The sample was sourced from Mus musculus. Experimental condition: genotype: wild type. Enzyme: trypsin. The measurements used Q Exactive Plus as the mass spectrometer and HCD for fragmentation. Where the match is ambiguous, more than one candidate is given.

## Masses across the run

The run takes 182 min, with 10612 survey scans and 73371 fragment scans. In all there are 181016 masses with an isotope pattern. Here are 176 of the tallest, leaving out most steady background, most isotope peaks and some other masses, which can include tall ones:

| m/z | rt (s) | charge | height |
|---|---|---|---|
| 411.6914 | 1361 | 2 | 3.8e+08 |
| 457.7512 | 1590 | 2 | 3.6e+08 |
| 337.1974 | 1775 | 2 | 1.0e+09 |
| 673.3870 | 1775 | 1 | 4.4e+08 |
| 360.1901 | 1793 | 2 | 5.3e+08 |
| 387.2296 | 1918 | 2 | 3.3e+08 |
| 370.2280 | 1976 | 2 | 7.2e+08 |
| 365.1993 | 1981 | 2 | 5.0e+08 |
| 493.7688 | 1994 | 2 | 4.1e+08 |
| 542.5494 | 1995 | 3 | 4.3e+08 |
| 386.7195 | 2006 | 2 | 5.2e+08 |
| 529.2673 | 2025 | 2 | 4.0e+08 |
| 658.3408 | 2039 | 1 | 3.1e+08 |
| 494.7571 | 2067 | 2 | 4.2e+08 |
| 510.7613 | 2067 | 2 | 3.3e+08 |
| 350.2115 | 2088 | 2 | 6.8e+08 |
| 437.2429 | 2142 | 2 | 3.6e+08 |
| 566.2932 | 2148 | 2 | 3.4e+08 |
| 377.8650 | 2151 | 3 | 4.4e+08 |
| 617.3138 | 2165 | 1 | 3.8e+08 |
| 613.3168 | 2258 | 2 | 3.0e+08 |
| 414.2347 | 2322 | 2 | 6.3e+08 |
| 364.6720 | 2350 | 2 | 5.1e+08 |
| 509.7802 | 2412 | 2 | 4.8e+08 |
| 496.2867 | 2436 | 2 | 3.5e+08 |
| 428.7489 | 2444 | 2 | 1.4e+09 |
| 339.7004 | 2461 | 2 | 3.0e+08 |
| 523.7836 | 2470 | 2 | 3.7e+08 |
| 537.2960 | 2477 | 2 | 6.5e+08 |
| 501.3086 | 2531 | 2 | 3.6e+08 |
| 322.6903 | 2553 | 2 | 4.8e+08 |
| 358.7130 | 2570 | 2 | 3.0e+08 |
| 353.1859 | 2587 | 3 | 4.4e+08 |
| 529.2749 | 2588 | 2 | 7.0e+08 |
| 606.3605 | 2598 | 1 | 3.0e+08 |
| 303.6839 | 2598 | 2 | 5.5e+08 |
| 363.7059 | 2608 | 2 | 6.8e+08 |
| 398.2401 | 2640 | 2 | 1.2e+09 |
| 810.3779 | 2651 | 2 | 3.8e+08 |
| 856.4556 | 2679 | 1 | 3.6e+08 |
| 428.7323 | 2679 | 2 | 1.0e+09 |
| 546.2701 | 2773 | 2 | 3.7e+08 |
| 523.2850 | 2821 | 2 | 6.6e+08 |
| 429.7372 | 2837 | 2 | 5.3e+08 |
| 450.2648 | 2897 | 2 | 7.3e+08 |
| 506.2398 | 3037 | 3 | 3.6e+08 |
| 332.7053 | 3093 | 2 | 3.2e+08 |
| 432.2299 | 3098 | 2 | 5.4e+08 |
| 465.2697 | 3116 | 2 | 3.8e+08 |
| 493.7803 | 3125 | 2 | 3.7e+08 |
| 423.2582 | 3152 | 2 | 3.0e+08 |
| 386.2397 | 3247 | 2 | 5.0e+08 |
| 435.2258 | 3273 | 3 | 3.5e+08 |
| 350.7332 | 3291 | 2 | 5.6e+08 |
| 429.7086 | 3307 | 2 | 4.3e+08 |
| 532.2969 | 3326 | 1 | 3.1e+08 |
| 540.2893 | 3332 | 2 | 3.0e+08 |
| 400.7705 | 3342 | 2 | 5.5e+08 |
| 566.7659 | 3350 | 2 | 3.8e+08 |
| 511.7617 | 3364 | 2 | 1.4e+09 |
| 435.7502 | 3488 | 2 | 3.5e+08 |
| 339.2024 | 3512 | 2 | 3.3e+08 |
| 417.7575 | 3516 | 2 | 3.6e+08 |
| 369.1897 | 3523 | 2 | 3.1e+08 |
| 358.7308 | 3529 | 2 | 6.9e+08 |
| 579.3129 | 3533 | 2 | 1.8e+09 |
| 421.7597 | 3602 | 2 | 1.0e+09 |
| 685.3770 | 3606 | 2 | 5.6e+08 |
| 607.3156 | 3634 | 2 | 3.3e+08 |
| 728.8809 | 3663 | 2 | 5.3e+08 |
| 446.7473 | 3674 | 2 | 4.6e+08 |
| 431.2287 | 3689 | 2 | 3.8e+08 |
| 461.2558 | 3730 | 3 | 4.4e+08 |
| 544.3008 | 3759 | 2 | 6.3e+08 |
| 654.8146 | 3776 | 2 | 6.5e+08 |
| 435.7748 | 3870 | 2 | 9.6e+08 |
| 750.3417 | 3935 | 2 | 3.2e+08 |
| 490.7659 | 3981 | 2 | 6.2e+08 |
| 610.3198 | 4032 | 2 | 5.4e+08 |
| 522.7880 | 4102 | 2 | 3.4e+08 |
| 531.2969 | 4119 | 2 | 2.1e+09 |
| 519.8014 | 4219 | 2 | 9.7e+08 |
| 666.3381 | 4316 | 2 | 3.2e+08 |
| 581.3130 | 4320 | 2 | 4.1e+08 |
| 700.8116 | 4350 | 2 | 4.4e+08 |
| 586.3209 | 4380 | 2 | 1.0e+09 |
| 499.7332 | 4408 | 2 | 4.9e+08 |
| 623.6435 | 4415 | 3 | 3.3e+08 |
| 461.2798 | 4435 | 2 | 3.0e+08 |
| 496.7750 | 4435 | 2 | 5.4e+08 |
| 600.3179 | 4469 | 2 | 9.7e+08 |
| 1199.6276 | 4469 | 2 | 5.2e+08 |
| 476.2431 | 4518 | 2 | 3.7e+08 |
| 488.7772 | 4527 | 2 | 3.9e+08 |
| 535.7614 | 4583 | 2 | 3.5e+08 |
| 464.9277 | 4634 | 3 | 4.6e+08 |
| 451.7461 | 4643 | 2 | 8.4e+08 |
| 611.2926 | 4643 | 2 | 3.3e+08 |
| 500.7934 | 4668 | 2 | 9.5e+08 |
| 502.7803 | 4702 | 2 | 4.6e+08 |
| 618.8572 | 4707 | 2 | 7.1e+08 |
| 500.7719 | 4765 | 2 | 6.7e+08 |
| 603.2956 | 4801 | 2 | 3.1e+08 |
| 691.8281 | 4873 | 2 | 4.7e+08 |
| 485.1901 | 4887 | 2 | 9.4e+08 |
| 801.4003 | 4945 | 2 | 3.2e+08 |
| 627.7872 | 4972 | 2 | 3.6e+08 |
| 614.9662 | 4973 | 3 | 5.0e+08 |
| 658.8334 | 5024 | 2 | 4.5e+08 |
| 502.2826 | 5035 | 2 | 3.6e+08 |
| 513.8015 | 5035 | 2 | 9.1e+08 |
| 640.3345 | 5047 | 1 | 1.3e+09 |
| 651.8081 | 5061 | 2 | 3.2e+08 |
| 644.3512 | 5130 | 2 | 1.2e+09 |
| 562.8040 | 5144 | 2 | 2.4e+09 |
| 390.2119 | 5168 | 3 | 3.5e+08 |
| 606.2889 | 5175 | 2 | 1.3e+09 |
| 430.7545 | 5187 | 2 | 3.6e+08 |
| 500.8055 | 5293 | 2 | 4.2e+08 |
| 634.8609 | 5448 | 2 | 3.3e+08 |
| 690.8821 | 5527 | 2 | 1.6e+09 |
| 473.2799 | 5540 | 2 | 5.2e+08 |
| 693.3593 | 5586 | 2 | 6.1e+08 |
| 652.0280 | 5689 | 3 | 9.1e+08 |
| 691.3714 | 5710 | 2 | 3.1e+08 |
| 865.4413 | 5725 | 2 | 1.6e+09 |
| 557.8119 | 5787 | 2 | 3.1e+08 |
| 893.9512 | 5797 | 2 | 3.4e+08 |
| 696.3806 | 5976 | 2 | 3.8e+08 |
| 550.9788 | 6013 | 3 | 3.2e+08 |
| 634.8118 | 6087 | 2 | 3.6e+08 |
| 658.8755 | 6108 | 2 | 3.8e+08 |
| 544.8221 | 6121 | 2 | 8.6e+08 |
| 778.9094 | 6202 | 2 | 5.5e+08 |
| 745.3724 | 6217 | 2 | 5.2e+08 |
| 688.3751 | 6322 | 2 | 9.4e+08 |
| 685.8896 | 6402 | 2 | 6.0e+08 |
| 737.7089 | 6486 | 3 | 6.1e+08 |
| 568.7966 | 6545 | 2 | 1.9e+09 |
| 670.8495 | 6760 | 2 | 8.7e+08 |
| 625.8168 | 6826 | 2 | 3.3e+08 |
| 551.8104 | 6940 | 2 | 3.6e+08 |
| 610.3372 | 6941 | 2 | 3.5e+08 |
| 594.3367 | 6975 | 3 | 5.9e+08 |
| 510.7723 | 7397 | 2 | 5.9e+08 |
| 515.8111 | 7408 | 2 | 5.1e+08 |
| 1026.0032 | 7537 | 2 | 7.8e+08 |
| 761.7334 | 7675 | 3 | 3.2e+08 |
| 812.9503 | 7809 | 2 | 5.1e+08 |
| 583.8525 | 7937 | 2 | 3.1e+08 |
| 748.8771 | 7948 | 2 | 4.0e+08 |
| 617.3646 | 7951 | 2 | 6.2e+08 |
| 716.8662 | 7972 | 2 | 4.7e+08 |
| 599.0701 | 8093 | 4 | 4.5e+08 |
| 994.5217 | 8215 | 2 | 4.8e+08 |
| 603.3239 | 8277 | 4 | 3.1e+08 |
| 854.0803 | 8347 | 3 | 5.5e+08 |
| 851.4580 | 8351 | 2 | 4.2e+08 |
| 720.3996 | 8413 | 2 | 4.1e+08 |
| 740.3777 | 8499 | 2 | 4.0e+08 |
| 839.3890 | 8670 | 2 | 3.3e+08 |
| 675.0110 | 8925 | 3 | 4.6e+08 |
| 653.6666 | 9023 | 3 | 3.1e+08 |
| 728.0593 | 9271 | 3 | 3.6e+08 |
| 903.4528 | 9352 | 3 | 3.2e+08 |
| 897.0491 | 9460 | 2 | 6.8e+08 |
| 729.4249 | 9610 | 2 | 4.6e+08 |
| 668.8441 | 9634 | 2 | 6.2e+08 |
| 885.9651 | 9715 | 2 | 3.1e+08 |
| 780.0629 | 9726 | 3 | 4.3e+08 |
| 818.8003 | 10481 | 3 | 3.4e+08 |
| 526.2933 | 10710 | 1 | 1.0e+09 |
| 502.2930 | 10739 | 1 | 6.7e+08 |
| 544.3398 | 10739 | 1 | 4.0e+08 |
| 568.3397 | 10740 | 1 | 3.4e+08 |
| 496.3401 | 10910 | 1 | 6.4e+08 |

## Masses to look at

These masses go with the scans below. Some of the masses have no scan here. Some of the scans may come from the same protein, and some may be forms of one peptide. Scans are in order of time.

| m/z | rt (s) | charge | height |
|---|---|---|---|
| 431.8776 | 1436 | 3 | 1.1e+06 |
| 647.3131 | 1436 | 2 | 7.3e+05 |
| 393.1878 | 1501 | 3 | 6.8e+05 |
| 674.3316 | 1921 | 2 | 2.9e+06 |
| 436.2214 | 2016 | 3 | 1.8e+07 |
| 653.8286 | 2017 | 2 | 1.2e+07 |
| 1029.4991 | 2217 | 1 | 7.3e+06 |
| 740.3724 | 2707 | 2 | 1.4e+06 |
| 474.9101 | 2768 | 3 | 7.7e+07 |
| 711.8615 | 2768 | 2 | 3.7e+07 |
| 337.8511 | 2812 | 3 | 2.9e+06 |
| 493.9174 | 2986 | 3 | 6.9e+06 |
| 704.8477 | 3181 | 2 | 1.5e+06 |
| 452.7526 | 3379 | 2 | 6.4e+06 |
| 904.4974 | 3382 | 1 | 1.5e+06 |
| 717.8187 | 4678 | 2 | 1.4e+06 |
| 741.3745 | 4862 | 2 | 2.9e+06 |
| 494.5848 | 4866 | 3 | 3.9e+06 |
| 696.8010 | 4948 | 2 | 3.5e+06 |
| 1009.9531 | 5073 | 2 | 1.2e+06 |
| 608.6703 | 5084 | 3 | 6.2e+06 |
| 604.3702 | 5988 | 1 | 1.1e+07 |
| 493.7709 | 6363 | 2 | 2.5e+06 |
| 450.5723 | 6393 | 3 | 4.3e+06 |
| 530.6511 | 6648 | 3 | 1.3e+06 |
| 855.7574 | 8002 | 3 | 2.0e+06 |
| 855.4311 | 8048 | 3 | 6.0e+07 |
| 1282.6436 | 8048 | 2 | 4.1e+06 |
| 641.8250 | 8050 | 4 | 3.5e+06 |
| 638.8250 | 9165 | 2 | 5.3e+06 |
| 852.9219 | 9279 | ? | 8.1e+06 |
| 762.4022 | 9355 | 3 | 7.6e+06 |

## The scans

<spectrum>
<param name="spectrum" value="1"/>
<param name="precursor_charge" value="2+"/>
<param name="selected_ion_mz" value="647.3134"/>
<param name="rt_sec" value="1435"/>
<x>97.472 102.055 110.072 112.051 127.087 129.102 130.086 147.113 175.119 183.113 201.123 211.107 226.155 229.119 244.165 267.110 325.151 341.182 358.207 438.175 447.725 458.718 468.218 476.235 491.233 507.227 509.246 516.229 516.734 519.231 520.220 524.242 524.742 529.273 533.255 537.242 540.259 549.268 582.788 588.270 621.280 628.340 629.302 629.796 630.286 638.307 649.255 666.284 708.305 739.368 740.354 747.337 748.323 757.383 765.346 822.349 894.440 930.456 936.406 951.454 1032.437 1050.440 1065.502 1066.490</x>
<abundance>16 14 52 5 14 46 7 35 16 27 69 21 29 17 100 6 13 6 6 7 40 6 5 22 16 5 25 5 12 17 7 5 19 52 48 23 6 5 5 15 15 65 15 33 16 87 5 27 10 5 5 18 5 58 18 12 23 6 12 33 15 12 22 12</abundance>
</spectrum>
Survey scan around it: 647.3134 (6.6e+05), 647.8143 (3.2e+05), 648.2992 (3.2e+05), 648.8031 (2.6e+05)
Peptide call: EVNGHEVGNNPK (confidence 0.99)
From: Protein PALS2 (Pals2, Q9JLB0)
Peak labels:
102.06,a1
110.07,immonium H
129.10,y1-H2O
130.09,y1-NH3
147.11,y1
201.12,a2
211.11,b2-H2O
226.16,y2-H2O
229.12,b2
244.17,y2
267.11,HE internal
325.15,b3-H2O
341.18,y3-NH3
358.21,y3
438.18,NGHE internal
447.73,y8 2+
476.24,y9 2+
509.25,a5
519.23,b5-H2O
520.22,b5-NH3
524.74,y10-NH3 2+
529.27,y5
533.26,y10 2+
537.24,b5
582.79,y11 2+
628.34,y6
638.31,prec-H2O 2+
649.26,b6-NH3
666.28,b6
739.37,y7-H2O
740.35,y7-NH3
747.34,b7-H2O
748.32,b7-NH3
757.38,y7
765.35,b7
894.44,y8
936.41,b9
951.45,y9
1032.44,b10-H2O
1065.50,y10

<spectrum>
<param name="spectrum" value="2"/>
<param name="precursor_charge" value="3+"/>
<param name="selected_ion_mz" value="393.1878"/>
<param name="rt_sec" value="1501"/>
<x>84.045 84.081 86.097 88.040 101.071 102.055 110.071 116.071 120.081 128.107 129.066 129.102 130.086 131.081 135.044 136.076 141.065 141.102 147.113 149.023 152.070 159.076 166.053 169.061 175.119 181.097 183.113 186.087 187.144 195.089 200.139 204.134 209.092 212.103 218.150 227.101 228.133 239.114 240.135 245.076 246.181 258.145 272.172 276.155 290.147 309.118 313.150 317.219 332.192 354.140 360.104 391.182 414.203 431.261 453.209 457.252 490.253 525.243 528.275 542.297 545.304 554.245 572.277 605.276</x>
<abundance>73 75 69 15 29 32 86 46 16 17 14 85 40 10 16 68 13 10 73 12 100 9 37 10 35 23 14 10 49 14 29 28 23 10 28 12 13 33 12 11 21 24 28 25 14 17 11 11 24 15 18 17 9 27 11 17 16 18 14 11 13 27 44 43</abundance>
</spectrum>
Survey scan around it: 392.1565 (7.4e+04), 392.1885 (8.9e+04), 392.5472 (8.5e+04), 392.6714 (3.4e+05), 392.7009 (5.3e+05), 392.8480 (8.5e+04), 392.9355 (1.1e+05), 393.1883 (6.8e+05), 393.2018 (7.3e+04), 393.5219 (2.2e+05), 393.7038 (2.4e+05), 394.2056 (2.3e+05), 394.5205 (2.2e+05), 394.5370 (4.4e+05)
Peptide call: THTGQVYDEK (confidence 0.99)
From: NADH dehydrogenase [ubiquinone] iron-sulfur protein 6, mitochondrial (Ndufs6, P52503)
Peak labels:
84.05,immonium E-H2O
84.08,immonium K-NH3
88.04,immonium D
101.07,immonium Q
102.06,immonium E
110.07,immonium H
129.10,y1-H2O
130.09,y1-NH3
136.08,immonium Y
147.11,y1
239.11,b2
258.15,y2-H2O
276.16,y2
391.18,y3
525.24,b5
554.25,y4

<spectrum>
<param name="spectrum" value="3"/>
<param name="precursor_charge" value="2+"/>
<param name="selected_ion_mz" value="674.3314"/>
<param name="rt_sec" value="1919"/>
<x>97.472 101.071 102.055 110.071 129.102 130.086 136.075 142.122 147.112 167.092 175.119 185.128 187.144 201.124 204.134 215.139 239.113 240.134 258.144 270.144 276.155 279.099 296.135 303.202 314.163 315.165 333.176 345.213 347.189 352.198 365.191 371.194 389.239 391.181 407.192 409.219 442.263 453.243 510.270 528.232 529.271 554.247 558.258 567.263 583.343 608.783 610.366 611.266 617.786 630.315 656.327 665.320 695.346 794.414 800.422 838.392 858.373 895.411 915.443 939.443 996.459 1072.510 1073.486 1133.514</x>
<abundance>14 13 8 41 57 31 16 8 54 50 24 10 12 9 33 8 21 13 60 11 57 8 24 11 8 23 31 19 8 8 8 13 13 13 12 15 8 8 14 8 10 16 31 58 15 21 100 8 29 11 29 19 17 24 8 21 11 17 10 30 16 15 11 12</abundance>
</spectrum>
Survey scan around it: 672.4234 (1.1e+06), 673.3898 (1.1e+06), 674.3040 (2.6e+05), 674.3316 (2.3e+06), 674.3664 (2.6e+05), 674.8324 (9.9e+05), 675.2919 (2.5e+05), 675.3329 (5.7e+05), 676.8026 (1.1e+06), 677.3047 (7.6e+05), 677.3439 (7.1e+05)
Peptide call: unassigned

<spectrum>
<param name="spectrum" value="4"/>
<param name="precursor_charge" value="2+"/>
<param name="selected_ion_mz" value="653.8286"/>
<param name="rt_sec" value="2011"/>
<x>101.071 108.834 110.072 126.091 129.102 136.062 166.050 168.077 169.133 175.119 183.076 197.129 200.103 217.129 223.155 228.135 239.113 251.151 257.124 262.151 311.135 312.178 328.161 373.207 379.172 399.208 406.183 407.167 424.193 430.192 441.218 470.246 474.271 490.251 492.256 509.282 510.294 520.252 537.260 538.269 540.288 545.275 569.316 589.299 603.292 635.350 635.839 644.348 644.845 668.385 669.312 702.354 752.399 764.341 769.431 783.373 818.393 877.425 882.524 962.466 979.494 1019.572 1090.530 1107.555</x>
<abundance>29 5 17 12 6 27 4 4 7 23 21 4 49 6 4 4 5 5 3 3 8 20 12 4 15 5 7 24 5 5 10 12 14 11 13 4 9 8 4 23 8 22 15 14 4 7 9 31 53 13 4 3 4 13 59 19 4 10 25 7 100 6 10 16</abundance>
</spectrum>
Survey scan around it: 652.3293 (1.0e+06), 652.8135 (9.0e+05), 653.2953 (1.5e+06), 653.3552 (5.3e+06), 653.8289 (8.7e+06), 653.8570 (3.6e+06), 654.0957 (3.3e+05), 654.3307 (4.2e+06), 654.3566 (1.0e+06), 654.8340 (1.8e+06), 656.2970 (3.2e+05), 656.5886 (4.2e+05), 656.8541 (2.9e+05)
Peptide call: AQQPVNEVEHR (confidence 0.99)
From: NADH dehydrogenase [ubiquinone] iron-sulfur protein 6, mitochondrial (Ndufs6, P52503)
Peak labels:
101.07,immonium Q
110.07,immonium H
175.12,y1
183.08,b2-NH3
200.10,b2
311.14,b3-NH3
312.18,y2
328.16,b3
424.19,y3-NH3
441.22,y3
490.25,y8 2+
540.29,y4
545.28,y9-H2O 2+
783.37,y6
962.47,y8-NH3
979.49,y8
1090.53,y9-NH3
1107.56,y9

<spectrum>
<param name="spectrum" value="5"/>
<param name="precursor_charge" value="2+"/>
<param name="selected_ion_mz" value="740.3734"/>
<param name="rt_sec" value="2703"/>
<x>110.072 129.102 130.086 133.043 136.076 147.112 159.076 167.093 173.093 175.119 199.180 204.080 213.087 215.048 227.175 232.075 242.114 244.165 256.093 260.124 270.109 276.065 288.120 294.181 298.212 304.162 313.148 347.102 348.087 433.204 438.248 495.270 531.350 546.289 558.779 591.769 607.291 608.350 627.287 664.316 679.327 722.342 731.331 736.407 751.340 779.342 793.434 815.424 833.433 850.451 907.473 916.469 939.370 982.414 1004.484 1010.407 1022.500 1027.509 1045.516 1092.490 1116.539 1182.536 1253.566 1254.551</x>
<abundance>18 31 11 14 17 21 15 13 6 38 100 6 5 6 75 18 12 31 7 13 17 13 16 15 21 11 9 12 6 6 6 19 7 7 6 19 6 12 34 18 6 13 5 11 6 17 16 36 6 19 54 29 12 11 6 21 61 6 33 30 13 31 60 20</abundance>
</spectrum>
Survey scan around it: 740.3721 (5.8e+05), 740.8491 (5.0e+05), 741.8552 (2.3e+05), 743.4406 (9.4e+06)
Peptide call: IIAC[Carbamidomethyl]DGGGGALGH[Carbamidomethyl]PK (confidence 0.90)
From: NADH dehydrogenase [ubiquinone] iron-sulfur protein 6, mitochondrial (Ndufs6, P52503)
Peak labels:
110.07,immonium H
129.10,y1-H2O
130.09,y1-NH3
133.04,immonium C(cam)
147.11,y1
199.18,a2
204.08,AC[Carbamidomethyl]-CO internal
227.18,b2
232.08,AC[Carbamidomethyl] internal
244.17,y2
276.07,C[Carbamidomethyl]D internal
298.21,b3
347.10,AC[Carbamidomethyl]D internal
438.25,y3
495.27,y4
591.77,y12 2+
608.35,y5
627.29,y13 2+
736.41,y7
793.43,y8
850.45,y9
907.47,y10
1004.48,y11-H2O
1022.50,y11
1182.54,y12
1253.57,y13

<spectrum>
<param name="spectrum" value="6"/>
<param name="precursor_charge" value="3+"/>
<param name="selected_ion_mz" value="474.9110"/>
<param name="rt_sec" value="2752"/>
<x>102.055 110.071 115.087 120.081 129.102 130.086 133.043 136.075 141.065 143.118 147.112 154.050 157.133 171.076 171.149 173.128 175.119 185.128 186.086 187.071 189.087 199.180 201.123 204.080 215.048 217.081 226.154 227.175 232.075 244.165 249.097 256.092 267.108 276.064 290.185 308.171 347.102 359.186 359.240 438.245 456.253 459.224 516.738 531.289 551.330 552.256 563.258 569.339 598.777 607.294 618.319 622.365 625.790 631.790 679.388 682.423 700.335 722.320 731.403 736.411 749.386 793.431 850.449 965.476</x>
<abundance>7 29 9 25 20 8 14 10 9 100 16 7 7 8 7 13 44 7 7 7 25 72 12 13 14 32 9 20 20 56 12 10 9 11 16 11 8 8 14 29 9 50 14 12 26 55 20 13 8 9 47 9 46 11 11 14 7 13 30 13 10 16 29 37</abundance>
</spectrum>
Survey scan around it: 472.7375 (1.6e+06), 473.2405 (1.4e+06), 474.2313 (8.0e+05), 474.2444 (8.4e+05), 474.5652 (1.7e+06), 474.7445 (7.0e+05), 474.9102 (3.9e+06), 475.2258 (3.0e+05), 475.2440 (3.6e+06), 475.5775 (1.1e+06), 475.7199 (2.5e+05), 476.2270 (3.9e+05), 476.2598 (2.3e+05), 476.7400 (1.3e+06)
Against scan 5, this peptide measures about 57.02 Da lighter. Shared peaks include scan 5's b2, y1 and y2. Moved by the same mass: scan 5's y4 to 438.25, y5 to 551.33, y7 to 679.39, y8 to 736.41, y9 to 793.43.
Peptide call: IIAC[Carbamidomethyl]DGGGGALGHPK (confidence 0.99)
From: NADH dehydrogenase [ubiquinone] iron-sulfur protein 6, mitochondrial (Ndufs6, P52503)
Peak labels:
110.07,immonium H
129.10,y1-H2O
130.09,y1-NH3
133.04,immonium C(cam)
147.11,y1
186.09,GGA internal
199.18,a2
226.15,y2-H2O
227.18,b2
244.17,y2
308.17,LGH internal
347.10,AC[Carbamidomethyl]D internal
438.25,y4
551.33,y5
563.26,y12 2+
598.78,y13 2+
622.37,y6
679.39,y7
736.41,y8
793.43,y9
850.45,y10
965.48,y11

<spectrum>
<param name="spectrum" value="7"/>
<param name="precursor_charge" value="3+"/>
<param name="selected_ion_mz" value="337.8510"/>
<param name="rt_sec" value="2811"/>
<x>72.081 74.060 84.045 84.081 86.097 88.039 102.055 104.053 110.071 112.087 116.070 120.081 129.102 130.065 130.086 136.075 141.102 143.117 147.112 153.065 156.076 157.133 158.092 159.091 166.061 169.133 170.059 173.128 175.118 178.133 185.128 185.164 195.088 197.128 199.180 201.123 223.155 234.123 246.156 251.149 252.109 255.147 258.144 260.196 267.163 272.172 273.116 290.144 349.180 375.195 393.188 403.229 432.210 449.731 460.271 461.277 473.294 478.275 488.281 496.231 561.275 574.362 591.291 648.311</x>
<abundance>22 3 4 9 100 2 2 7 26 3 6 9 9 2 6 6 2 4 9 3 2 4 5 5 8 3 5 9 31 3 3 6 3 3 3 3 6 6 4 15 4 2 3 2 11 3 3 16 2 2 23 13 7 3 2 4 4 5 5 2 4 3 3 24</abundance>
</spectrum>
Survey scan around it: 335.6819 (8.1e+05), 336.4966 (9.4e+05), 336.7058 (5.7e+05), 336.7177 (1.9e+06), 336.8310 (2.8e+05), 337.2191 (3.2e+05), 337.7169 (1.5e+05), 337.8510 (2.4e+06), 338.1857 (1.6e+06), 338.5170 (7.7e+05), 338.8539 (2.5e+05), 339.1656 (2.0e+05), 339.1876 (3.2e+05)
Peptide call: ILHGGMIDR (confidence 0.99)
From: Protein PALS2 (Pals2, Q9JLB0)
Peak labels:
86.10,immonium L/I
88.04,immonium D
104.05,immonium M
110.07,immonium H
112.09,immonium R-NH3
158.09,y1-NH3
175.12,y1
195.09,HG internal
199.18,a2
223.16,LH-CO internal
251.15,LH internal
252.11,HGG internal
273.12,y2-NH3
290.14,y2
393.19,y7 2+
403.23,y3
449.73,y8 2+
478.28,b5
591.29,y5
648.31,y6

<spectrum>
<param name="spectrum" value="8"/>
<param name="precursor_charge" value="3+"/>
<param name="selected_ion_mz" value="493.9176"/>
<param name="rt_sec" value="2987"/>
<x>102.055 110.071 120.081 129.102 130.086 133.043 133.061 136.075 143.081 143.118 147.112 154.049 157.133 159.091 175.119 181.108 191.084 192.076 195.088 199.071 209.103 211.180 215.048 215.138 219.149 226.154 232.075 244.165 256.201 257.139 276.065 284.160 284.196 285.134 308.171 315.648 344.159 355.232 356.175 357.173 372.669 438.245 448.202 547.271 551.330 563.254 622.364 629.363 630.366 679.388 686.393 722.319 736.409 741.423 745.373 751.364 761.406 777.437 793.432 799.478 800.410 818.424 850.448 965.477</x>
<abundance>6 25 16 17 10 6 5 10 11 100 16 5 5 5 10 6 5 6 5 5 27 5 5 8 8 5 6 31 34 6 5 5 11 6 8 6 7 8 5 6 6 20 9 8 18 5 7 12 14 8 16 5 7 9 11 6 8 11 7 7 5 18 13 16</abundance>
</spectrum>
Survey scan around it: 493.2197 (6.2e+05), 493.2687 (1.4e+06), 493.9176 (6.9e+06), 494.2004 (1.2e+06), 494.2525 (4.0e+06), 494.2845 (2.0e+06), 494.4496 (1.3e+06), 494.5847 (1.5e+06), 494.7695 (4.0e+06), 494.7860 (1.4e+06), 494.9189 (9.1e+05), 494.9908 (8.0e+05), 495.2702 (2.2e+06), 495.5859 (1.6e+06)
Compared with scan 6, this peptide measures about 57.02 Da heavier. The peaks in common include that scan's y5, y6, y7, y8, y9, y10, y11 and y12 2+. Moved by the same mass: scan 6's b2 to 284.20.
Peptide call: [Carbamidomethyl]-IIAC[Carbamidomethyl]DGGGGALGHPK (confidence 0.70); something unlisted (confidence 0.30)
From: NADH dehydrogenase [ubiquinone] iron-sulfur protein 6, mitochondrial (Ndufs6, P52503), if the peptide is right
Peak labels:
110.07,immonium H
129.10,y1-H2O
130.09,y1-NH3
133.04,immonium C(cam)
143.12,a1
147.11,y1
195.09,GH internal
226.15,y2-H2O
232.08,AC[Carbamidomethyl] internal
244.17,y2
256.20,a2
276.07,C[Carbamidomethyl]D internal
284.20,b2
308.17,LGH internal
355.23,b3
438.25,y4
551.33,y5
563.25,y12 2+
622.36,y6
679.39,y7
736.41,y8
793.43,y9
850.45,y10
965.48,y11

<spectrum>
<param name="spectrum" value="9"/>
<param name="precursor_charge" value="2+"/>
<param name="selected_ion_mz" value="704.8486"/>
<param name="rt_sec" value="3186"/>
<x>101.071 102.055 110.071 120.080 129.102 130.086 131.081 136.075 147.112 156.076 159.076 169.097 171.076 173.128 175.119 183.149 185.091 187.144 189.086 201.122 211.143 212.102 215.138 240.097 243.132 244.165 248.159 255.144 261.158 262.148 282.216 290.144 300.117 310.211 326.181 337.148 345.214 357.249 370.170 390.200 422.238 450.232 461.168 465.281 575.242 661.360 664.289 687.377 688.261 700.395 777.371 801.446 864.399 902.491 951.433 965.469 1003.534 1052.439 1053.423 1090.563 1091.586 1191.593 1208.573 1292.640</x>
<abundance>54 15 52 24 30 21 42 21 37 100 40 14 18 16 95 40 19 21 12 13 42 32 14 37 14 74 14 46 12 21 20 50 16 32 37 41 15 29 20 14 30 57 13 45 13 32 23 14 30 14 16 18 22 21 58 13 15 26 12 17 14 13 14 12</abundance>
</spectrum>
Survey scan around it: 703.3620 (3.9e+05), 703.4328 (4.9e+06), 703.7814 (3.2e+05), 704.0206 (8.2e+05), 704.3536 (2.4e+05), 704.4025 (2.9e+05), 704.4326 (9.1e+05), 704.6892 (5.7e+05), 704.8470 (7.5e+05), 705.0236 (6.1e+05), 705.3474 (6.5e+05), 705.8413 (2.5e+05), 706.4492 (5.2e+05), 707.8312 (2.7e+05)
Peptide call: VTTGVSSIASEDSR (confidence 0.99)
From: Teneurin-2 (Tenm2, Q9WTS5)
Peak labels:
102.06,immonium E
173.13,a2
175.12,y1
201.12,b2
262.15,y2
575.24,y5-H2O
664.29,y6
777.37,y7
864.40,y8
951.43,y9
1208.57,y12

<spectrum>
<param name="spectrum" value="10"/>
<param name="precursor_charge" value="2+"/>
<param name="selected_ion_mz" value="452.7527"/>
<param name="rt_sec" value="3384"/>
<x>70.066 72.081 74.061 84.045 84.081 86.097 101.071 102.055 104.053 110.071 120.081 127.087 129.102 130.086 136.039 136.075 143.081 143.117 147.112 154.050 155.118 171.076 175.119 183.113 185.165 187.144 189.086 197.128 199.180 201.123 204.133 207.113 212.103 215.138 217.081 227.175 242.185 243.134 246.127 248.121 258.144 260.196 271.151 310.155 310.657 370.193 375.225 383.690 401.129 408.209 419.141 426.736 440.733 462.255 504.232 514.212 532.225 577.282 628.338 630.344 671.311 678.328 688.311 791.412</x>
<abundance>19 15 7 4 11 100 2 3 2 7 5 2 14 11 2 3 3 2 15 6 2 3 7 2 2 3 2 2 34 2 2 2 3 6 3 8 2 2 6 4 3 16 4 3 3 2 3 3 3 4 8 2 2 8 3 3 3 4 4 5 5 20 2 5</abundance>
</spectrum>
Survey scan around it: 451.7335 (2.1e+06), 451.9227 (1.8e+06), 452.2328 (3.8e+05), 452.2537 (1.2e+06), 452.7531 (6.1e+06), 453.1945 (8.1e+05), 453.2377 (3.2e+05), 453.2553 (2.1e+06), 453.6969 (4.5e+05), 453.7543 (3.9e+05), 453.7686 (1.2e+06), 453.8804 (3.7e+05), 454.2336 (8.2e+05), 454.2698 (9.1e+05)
Peptide call: LLTDSDLK (confidence 0.99)
From: Protein PALS2 (Pals2, Q9JLB0)
Peak labels:
74.06,immonium T
84.08,immonium K-NH3
86.10,immonium L/I
129.10,y1-H2O
130.09,y1-NH3
147.11,y1
187.14,LT-CO internal
189.09,TD-CO internal
197.13,LT-H2O internal
199.18,a2
215.14,LT internal
217.08,TD internal
227.18,b2
242.19,y2-H2O
260.20,y2
375.23,y3
419.14,TDSD internal
462.26,y4
577.28,y5
678.33,y6
791.41,y7

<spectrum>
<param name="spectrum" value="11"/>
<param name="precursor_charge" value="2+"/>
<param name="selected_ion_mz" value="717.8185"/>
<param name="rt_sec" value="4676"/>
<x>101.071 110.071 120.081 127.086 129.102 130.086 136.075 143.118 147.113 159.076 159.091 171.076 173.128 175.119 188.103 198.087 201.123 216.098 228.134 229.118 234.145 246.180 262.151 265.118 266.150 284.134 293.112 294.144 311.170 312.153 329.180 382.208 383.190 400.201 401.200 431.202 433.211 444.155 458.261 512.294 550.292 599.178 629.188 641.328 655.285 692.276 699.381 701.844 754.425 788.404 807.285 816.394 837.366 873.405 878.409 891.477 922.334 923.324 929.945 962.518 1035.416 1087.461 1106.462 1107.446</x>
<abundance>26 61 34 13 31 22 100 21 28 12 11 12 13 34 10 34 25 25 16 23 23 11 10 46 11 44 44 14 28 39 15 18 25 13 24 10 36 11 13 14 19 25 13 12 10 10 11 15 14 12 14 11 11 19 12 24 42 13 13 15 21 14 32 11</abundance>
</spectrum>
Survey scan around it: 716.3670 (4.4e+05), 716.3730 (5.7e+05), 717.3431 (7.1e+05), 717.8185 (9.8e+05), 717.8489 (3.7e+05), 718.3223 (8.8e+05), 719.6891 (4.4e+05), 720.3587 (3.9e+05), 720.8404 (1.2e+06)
Peptide call: QSIAIDDC[Carbamidomethyl]TFHQ (confidence 0.99)
From: AP-2 complex subunit mu (Ap2m1, P84091)
Peak labels:
101.07,a1
110.07,immonium H
120.08,immonium F
188.10,a2
198.09,b2-H2O
216.10,b2
284.13,y2
311.17,b3-H2O
312.15,b3-NH3
329.18,b3
382.21,b4-H2O
383.19,b4-NH3
431.20,y3
692.28,y5
922.33,y7
1035.42,y8
1106.46,y9

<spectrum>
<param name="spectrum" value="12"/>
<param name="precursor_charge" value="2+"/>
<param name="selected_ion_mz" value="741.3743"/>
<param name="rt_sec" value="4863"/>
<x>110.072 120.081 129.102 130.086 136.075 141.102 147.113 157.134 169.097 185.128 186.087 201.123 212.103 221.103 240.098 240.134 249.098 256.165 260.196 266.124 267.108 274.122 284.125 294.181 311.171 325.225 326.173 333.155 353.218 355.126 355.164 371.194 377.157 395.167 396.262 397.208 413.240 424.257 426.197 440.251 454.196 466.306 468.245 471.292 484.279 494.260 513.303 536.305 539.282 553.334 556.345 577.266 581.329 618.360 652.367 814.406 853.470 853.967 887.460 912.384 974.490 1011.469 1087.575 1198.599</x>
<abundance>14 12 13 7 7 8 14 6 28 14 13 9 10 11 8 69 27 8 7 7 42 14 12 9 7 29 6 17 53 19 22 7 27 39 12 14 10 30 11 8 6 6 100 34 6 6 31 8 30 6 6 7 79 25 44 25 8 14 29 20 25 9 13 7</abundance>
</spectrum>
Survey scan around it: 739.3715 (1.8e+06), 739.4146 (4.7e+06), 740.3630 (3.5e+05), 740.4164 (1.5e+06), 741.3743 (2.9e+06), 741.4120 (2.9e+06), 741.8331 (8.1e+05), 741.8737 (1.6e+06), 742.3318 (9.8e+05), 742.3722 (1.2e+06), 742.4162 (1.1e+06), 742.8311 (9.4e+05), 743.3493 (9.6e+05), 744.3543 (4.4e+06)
Peptide call: EHQISPGDFPNLK (confidence 0.99)
From: EH domain-containing protein 3 (Ehd3, Q9QXY6)
Peak labels:
110.07,immonium H
120.08,immonium F
129.10,y1-H2O
130.09,y1-NH3
147.11,y1
249.10,b2-H2O
260.20,y2
267.11,b2
377.16,b3-H2O
395.17,b3
471.29,y4
577.27,b5-H2O
618.36,y5
887.46,y8
974.49,y9
1087.58,y10
1198.60,y11-NH3

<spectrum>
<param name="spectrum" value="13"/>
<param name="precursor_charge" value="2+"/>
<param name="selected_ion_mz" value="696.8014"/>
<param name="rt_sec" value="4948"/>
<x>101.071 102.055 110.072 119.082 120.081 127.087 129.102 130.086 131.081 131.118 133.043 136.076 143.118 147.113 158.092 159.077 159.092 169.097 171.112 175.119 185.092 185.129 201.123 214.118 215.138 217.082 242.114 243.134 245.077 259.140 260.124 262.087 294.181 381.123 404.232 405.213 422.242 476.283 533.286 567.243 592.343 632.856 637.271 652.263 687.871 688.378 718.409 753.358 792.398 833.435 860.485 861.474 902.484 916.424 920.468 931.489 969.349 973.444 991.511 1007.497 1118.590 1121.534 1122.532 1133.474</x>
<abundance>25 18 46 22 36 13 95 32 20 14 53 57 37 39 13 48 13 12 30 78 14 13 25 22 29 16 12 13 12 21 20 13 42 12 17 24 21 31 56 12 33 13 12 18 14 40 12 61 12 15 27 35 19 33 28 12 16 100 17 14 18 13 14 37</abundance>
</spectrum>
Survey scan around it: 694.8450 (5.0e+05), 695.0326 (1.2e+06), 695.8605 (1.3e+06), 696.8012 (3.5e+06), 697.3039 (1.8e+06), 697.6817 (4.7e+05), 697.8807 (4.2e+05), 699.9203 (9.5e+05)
Peptide call: TGTC[Carbamidomethyl]GYC[Carbamidomethyl]GLQ[Deamidated]FK (confidence 0.40); something unlisted (confidence 0.60)
From: NADH dehydrogenase [ubiquinone] iron-sulfur protein 6, mitochondrial (Ndufs6, P52503), if the peptide is right
Peak labels:
120.08,immonium F
129.10,y1-H2O
130.09,y1-NH3
131.08,a2
133.04,immonium C(cam)
136.08,immonium Y
147.11,y1
159.08,b2
242.11,b3-H2O
260.12,b3
294.18,y2
381.12,C[Carbamidomethyl]GY internal
405.21,y3-H2O
567.24,y9 2+
637.27,y11-H2O 2+
753.36,y6
916.42,y7
973.44,y8
1133.47,y9

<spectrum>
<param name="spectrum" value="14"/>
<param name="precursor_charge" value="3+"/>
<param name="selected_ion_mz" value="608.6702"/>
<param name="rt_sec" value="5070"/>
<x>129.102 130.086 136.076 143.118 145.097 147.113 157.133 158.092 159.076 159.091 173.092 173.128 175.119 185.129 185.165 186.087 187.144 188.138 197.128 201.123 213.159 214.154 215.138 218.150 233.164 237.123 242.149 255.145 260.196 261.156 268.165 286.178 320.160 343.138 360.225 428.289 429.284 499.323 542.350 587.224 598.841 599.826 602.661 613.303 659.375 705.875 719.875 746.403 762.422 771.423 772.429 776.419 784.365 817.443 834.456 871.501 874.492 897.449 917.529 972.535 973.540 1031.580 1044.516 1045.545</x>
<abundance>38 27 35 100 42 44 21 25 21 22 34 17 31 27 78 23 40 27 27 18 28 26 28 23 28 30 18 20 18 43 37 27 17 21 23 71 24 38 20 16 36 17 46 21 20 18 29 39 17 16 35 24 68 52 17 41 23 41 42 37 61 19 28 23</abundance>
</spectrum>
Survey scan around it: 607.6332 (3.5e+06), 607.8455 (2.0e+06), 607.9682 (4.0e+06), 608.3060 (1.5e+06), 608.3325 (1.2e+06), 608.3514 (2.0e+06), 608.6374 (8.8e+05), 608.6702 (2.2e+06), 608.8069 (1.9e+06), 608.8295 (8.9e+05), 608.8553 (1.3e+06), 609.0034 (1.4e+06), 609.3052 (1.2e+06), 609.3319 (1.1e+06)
Peptide call: RESTRPPQPEFLLPR isolated at M+1 (confidence 0.80); something unlisted (confidence 0.20)
From: Caytaxin (Atcay, Q8BHE3), if the peptide is right
Peak labels:
158.09,y1-NH3
175.12,y1
255.15,y2-NH3
602.66,prec-NH3 3+
613.30,b5-NH3
719.88,b12 2+
776.42,b13 2+
871.50,y7

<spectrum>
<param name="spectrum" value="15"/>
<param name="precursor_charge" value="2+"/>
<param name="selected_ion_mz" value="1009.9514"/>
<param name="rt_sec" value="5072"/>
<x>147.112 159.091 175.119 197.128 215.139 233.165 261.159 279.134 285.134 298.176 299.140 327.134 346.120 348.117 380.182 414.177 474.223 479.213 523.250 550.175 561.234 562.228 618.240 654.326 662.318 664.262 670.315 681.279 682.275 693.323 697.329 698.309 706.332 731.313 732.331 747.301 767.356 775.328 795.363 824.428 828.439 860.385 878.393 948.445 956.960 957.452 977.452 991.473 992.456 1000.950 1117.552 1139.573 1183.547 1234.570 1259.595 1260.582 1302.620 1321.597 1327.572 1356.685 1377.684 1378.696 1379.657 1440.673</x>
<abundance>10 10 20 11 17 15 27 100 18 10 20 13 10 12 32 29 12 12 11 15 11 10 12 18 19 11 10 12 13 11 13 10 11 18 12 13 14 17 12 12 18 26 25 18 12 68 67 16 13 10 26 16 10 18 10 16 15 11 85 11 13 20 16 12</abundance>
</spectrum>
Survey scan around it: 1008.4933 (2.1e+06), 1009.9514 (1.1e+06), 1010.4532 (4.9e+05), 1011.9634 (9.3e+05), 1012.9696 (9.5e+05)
Peptide call: FHEFHSPALEDADFDNK (confidence 0.75); something unlisted (confidence 0.25)
From: EH domain-containing protein 3 (Ehd3, Q9QXY6) (or a close relative), if the peptide is right
Peak labels:
147.11,y1
261.16,y2
285.13,b2
414.18,b3
523.25,y4
670.32,a5
698.31,b5
1000.95,prec-H2O 2+
1234.57,y11
1321.60,y12

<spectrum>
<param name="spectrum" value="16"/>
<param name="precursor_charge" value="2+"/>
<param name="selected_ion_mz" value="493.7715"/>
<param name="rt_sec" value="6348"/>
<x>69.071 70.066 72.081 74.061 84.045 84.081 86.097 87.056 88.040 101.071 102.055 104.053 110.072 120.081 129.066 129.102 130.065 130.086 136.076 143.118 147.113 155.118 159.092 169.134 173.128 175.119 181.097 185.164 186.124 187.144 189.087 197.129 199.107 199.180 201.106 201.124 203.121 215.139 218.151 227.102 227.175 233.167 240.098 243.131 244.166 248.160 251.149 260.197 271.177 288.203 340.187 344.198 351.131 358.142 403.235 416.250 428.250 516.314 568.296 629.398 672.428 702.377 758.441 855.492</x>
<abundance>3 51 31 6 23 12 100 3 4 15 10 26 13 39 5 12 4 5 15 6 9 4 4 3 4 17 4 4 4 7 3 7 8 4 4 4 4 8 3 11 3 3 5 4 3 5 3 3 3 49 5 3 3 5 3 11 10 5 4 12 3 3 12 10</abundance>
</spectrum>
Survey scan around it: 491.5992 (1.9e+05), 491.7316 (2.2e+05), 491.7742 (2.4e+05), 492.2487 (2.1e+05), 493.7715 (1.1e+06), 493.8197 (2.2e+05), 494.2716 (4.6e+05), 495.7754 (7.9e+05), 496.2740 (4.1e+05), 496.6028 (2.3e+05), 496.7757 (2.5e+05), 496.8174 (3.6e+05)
Peptide call: MPELIDIR (confidence 0.99)
From: Long-chain-fatty-acid--CoA ligase 1 (Acsl1, P41216)
Peak labels:
70.07,immonium P
84.05,immonium E-H2O
86.10,immonium L/I
88.04,immonium D
102.06,immonium E
104.05,immonium M
175.12,y1
199.11,PE-CO internal
199.18,LI-CO internal
201.11,a2
227.10,PE internal
227.18,LI internal
271.18,y2-NH3
288.20,y2
340.19,PEL internal
358.14,b3
428.25,y7 2+
516.31,y4
568.30,PELID internal
629.40,y5
758.44,y6
855.49,y7

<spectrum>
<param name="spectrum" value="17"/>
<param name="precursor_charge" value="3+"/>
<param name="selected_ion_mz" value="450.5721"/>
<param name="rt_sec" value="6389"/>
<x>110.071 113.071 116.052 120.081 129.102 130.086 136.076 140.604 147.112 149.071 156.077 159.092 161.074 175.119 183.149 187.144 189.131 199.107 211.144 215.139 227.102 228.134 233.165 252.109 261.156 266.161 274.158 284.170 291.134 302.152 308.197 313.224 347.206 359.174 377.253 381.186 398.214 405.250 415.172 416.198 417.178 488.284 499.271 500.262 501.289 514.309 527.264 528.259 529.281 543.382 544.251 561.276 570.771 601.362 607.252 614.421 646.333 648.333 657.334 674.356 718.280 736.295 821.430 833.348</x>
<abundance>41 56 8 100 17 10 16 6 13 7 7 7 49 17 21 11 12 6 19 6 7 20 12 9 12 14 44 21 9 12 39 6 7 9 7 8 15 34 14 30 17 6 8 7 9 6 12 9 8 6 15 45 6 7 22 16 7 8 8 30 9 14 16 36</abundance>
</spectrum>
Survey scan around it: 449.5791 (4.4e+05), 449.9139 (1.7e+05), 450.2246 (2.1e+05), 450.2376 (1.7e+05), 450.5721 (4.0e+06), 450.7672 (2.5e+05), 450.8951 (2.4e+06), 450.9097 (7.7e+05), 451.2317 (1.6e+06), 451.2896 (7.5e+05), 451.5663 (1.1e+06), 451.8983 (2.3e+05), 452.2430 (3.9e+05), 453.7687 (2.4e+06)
Peptide call: [Carbamidomethyl]-MIGGLFIYNHK (confidence 0.70); something unlisted (confidence 0.30)
From: AP-2 complex subunit mu (Ap2m1, P84091), if the peptide is right
Peak labels:
110.07,immonium H
120.08,immonium F
129.10,y1-H2O
130.09,y1-NH3
136.08,immonium Y
147.11,y1
161.07,a1
228.13,IGG internal
252.11,NH internal
266.16,y2-H2O
274.16,a2
284.17,y2
302.15,b2
359.17,b3
381.19,y3-NH3
398.21,y3
415.17,YNH internal
416.20,b4
528.26,IYNH internal
529.28,b5
544.25,y4-NH3
561.28,y4
657.33,y5-NH3
674.36,y5
821.43,y6

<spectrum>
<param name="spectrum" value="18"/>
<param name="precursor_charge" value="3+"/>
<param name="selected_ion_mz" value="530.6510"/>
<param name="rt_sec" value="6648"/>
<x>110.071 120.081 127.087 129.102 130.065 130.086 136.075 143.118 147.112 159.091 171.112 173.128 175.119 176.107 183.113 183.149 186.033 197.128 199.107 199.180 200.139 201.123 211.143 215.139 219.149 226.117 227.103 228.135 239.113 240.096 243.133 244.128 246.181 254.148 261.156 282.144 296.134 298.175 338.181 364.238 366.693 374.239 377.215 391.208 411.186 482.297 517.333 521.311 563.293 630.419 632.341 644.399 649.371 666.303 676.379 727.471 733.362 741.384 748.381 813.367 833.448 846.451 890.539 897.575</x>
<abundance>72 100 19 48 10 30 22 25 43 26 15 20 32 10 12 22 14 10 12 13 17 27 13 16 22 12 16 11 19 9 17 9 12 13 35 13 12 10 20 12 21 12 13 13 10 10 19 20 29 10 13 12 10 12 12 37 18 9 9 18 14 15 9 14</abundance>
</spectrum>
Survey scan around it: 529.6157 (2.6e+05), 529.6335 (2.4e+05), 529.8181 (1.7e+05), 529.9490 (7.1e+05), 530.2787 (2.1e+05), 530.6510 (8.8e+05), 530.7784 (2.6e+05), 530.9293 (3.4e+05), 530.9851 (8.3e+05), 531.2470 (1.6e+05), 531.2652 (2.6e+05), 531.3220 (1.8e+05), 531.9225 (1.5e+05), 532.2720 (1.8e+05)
Peptide call: QNLVTHGLPLSLAVK (confidence 0.90)
From: Pro-MCH (Pmch, P56942)
Peak labels:
110.07,immonium H
129.10,y1-H2O
130.09,y1-NH3
147.11,y1
246.18,y2
296.13,THG internal
298.18,PLS internal
338.18,b3-H2O
364.24,y7 2+
366.69,b7-H2O 2+
482.30,PLSLA internal
517.33,y5
630.42,y6
727.47,y7
733.36,b7-NH3
846.45,b8-NH3
897.58,y9

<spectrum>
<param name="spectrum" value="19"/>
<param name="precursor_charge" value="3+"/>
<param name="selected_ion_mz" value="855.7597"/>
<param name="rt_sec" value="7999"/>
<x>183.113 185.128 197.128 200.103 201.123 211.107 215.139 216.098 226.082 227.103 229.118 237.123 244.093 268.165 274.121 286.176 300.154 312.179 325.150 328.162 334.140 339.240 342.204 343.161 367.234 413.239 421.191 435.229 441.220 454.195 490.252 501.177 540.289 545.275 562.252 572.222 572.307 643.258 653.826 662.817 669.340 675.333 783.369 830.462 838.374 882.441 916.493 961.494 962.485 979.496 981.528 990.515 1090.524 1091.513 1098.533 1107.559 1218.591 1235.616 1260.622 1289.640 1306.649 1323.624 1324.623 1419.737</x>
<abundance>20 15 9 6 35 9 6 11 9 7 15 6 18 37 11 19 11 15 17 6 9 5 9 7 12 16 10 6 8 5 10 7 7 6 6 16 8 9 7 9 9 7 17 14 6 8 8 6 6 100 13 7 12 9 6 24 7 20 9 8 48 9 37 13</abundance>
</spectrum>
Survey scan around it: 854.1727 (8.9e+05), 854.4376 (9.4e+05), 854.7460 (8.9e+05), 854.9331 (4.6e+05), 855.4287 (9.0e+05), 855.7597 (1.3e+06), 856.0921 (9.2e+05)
Relative to scan 4, this peptide measures about 1258.61 Da heavier. Recurring here: scan 4's y2, y3, y4, y6, y8, y8 2+ and y9.
Peptide call: EVNEN[Deamidated]FAIDLIAQQPVNEVEHR (confidence 0.50); EVNENFAIDLIAQQPVNEVEHR isolated at M+1 (confidence 0.30); something unlisted (confidence 0.20)
From: NADH dehydrogenase [ubiquinone] iron-sulfur protein 6, mitochondrial (Ndufs6, P52503), if the peptide is right
Peak labels (best match):
185.13,AI internal
197.13,PV internal
200.10,AQ internal
201.12,a2
211.11,b2-H2O
216.10,NE-CO internal
226.08,NE-H2O internal
229.12,b2
244.09,NE internal
300.15,AID internal
312.18,y2
325.15,b3-H2O
328.16,AQQ internal
334.14,N[Deamidated]FA internal
342.20,IDL internal
343.16,b3
413.24,AIDL internal
441.22,y3
454.20,b4-H2O
490.25,y8 2+
540.29,y4
545.28,y9-H2O 2+
653.83,y11 2+
669.34,y5
783.37,y6
882.44,y7
916.49,y16 2+
961.49,y8-H2O
979.50,y8
1090.52,y9-NH3
1107.56,y9
1235.62,y10
1289.64,y11-NH3
1306.65,y11
1419.74,y12

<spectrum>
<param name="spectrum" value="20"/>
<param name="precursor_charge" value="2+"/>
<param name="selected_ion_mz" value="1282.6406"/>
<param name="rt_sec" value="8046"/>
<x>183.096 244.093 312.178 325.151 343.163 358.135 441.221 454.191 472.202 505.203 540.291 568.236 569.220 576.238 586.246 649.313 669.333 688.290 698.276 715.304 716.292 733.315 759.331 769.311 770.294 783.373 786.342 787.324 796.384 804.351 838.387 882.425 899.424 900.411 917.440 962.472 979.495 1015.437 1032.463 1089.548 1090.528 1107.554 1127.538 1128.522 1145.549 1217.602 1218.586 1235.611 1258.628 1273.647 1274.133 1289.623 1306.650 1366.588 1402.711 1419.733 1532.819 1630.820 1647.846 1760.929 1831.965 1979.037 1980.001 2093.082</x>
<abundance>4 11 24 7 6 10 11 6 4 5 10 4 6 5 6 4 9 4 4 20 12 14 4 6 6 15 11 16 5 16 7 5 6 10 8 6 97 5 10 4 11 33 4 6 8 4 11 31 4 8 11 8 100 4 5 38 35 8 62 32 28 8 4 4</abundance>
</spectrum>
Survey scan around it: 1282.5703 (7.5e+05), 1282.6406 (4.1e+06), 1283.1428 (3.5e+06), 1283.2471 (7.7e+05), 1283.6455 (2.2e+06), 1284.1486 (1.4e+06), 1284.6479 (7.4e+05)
Compared with scan 4, this peptide measures about 1257.62 Da heavier. Recurring here: scan 4's y2, y3, y4, y6, y8 and y9.
Peptide call: EVNENFAIDLIAQQPVNEVEHR (confidence 0.99)
From: NADH dehydrogenase [ubiquinone] iron-sulfur protein 6, mitochondrial (Ndufs6, P52503)
Peak labels:
244.09,NE internal
312.18,y2
325.15,b3-H2O
343.16,b3
358.14,NEN internal
441.22,y3
454.19,b4-H2O
472.20,b4
505.20,NENF internal
540.29,y4
568.24,b5-H2O
569.22,b5-NH3
586.25,b5
669.33,y5
715.30,b6-H2O
716.29,b6-NH3
733.32,b6
783.37,y6
786.34,b7-H2O
787.32,b7-NH3
804.35,b7
899.42,b8-H2O
900.41,b8-NH3
917.44,b8
962.47,y8-NH3
979.50,y8
1015.44,b9-NH3
1032.46,b9
1089.55,y9-H2O
1090.53,y9-NH3
1107.55,y9
1127.54,b10-H2O
1128.52,b10-NH3
1145.55,b10
1217.60,y10-H2O
1218.59,y10-NH3
1235.61,y10
1258.63,b11
1274.13,prec-NH3 2+
1289.62,y11-NH3
1306.65,y11
1402.71,y12-NH3
1419.73,y12
1532.82,y13
1630.82,y14-NH3
1647.85,y14
1760.93,y15
1831.97,y16
1979.04,y17
2093.08,y18

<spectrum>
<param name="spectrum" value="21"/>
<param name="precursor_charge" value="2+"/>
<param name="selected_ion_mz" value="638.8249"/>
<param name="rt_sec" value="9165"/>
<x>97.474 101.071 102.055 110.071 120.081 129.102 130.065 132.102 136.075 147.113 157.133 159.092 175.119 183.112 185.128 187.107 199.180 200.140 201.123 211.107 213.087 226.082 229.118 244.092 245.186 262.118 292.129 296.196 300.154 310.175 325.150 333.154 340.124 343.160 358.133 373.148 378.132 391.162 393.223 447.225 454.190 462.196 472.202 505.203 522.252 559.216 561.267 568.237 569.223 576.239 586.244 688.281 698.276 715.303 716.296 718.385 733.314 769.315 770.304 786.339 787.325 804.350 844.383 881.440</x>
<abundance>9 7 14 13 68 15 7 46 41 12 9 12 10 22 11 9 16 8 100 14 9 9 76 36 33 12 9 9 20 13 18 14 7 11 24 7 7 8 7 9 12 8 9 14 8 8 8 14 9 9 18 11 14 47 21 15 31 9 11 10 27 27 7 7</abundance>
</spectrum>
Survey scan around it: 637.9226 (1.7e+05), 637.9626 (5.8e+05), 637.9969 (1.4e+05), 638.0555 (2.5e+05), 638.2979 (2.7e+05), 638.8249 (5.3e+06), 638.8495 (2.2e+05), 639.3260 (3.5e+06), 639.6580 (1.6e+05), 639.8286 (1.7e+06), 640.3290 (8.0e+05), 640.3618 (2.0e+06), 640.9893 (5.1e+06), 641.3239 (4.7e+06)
Against scan 20, the neutral mass is about 1287.63 Da lighter. Shared peaks include scan 20's b3, b4, b5, b6 and b7. Shifted by that mass: that scan's y12 to 132.10 (y1 here), y13 to 245.19 (y2 here).
Peptide call: EVNENFAIDLI (confidence 0.99)
From: NADH dehydrogenase [ubiquinone] iron-sulfur protein 6, mitochondrial (Ndufs6, P52503)
Peak labels:
102.06,a1
120.08,immonium F
132.10,y1
157.13,AI-CO internal
185.13,AI internal
201.12,a2
211.11,b2-H2O
226.08,NE-H2O internal
229.12,b2
244.09,NE internal
245.19,y2
262.12,NF internal
300.15,AID internal
325.15,b3-H2O
333.15,NFA internal
340.12,NEN-H2O internal
343.16,b3
358.13,NEN internal
373.15,ENF-H2O internal
391.16,ENF internal
447.23,FAID internal
454.19,b4-H2O
462.20,ENFA internal
472.20,b4
505.20,NENF internal
568.24,b5-H2O
569.22,b5-NH3
586.24,b5
715.30,b6-H2O
733.31,b6
786.34,b7-H2O
787.33,b7-NH3
804.35,b7

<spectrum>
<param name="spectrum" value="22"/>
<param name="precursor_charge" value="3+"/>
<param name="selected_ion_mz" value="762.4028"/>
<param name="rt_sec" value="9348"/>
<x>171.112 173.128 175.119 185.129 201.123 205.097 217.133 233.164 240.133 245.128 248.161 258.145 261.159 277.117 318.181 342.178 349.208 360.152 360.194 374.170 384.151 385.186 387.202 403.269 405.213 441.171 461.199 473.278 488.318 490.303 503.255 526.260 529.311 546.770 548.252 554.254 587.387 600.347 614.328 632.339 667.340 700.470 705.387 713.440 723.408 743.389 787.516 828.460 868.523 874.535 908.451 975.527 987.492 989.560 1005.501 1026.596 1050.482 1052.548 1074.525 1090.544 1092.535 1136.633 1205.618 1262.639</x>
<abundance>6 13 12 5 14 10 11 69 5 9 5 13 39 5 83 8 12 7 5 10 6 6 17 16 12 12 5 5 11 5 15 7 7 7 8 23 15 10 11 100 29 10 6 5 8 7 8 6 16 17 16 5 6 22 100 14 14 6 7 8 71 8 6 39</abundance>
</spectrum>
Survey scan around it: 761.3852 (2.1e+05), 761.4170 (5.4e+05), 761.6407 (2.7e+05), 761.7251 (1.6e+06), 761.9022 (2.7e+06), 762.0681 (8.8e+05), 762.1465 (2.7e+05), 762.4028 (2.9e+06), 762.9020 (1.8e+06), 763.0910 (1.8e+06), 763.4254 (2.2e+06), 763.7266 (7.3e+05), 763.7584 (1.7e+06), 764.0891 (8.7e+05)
Peptide call: DSTHIIPGDNPFN[Deamidated]SSLVSLIR isolated at M+2 (confidence 0.80); DSTHIIPGDNPFNSSLVSLIR isolated at M+3 (confidence 0.10)
From: Teneurin-2 (Tenm2, Q9WTS5)
Peak labels (best match):
175.12,y1
441.17,b4
488.32,y4
526.26,a5
554.25,b5
587.39,y5
667.34,b6
700.47,y6
874.54,y8
989.56,y9
1050.48,b10
1136.63,y10

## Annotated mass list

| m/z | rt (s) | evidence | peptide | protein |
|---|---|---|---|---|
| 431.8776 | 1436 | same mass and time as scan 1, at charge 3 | EVNGHEVGNNPK | Pals2 |
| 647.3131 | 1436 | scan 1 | EVNGHEVGNNPK | Pals2 |
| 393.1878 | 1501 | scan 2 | THTGQVYDEK | Ndufs6 |
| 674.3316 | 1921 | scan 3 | no label | - |
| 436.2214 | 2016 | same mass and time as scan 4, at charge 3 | AQQPVNEVEHR | Ndufs6 |
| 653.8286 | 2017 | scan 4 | AQQPVNEVEHR | Ndufs6 |
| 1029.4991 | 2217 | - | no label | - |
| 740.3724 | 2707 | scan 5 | IIAC[Carbamidomethyl]DGGGGALGH[Carbamidomethyl]PK | Ndufs6 |
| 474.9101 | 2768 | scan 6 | IIAC[Carbamidomethyl]DGGGGALGHPK | Ndufs6 |
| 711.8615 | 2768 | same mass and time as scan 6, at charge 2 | IIAC[Carbamidomethyl]DGGGGALGHPK | Ndufs6 |
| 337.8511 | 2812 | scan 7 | ILHGGMIDR | Pals2 |
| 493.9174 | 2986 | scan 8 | [Carbamidomethyl]-IIAC[Carbamidomethyl]DGGGGALGHPK (uncertain) | Ndufs6, if the peptide is right |
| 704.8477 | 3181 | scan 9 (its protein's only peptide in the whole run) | VTTGVSSIASEDSR | Tenm2 (rests on one peptide) |
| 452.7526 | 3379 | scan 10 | LLTDSDLK | Pals2 |
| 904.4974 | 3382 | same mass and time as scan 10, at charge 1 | LLTDSDLK | Pals2 |
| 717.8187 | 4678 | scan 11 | QSIAIDDC[Carbamidomethyl]TFHQ | Ap2m1 |
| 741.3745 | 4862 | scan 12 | EHQISPGDFPNLK | Ehd3 |
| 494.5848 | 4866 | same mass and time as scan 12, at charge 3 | EHQISPGDFPNLK | Ehd3 |
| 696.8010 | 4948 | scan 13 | TGTC[Carbamidomethyl]GYC[Carbamidomethyl]GLQ[Deamidated]FK (only a guess) | Ndufs6, if the peptide is right |
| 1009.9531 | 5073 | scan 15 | FHEFHSPALEDADFDNK (uncertain) | Ehd3 (or a close relative), if the peptide is right |
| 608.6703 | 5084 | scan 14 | RESTRPPQPEFLLPR isolated at M+1 (uncertain) | Atcay, if the peptide is right |
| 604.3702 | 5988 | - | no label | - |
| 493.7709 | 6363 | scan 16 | MPELIDIR | Acsl1 |
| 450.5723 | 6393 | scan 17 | [Carbamidomethyl]-MIGGLFIYNHK (uncertain) | Ap2m1, if the peptide is right |
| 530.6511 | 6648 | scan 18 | QNLVTHGLPLSLAVK | Pmch |
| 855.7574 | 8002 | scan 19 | EVNEN[Deamidated]FAIDLIAQQPVNEVEHR (uncertain) | Ndufs6, if the peptide is right |
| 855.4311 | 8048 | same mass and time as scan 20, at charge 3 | EVNENFAIDLIAQQPVNEVEHR | Ndufs6 |
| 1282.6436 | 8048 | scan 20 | EVNENFAIDLIAQQPVNEVEHR | Ndufs6 |
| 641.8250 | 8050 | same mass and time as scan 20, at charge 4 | EVNENFAIDLIAQQPVNEVEHR | Ndufs6 |
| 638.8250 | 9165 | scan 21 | EVNENFAIDLI | Ndufs6 |
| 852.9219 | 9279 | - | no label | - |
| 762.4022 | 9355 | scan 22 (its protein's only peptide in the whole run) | DSTHIIPGDNPFN[Deamidated]SSLVSLIR isolated at M+2 (uncertain) | Tenm2 (rests on one peptide) |

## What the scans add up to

- Scans 1, 7 and 10: 3 peptides of Protein PALS2 (Pals2, Q9JLB0). These scans cover residues 156-164, 176-187 and 493-500 of its 553 residues.
- Scans 2, 4, 5, 6, 20 and 21: 5 peptides of NADH dehydrogenase [ubiquinone] iron-sulfur protein 6, mitochondrial (Ndufs6, P52503). These scans cover residues 32-41 and 54-90 of its 116 residues. Scans 8, 13 and 19 may belong here too.
- Scans 9 and 22: 2 peptides of Teneurin-2 (Tenm2, Q9WTS5). These scans cover residues 903-923 and 2571-2584 of its 2764 residues.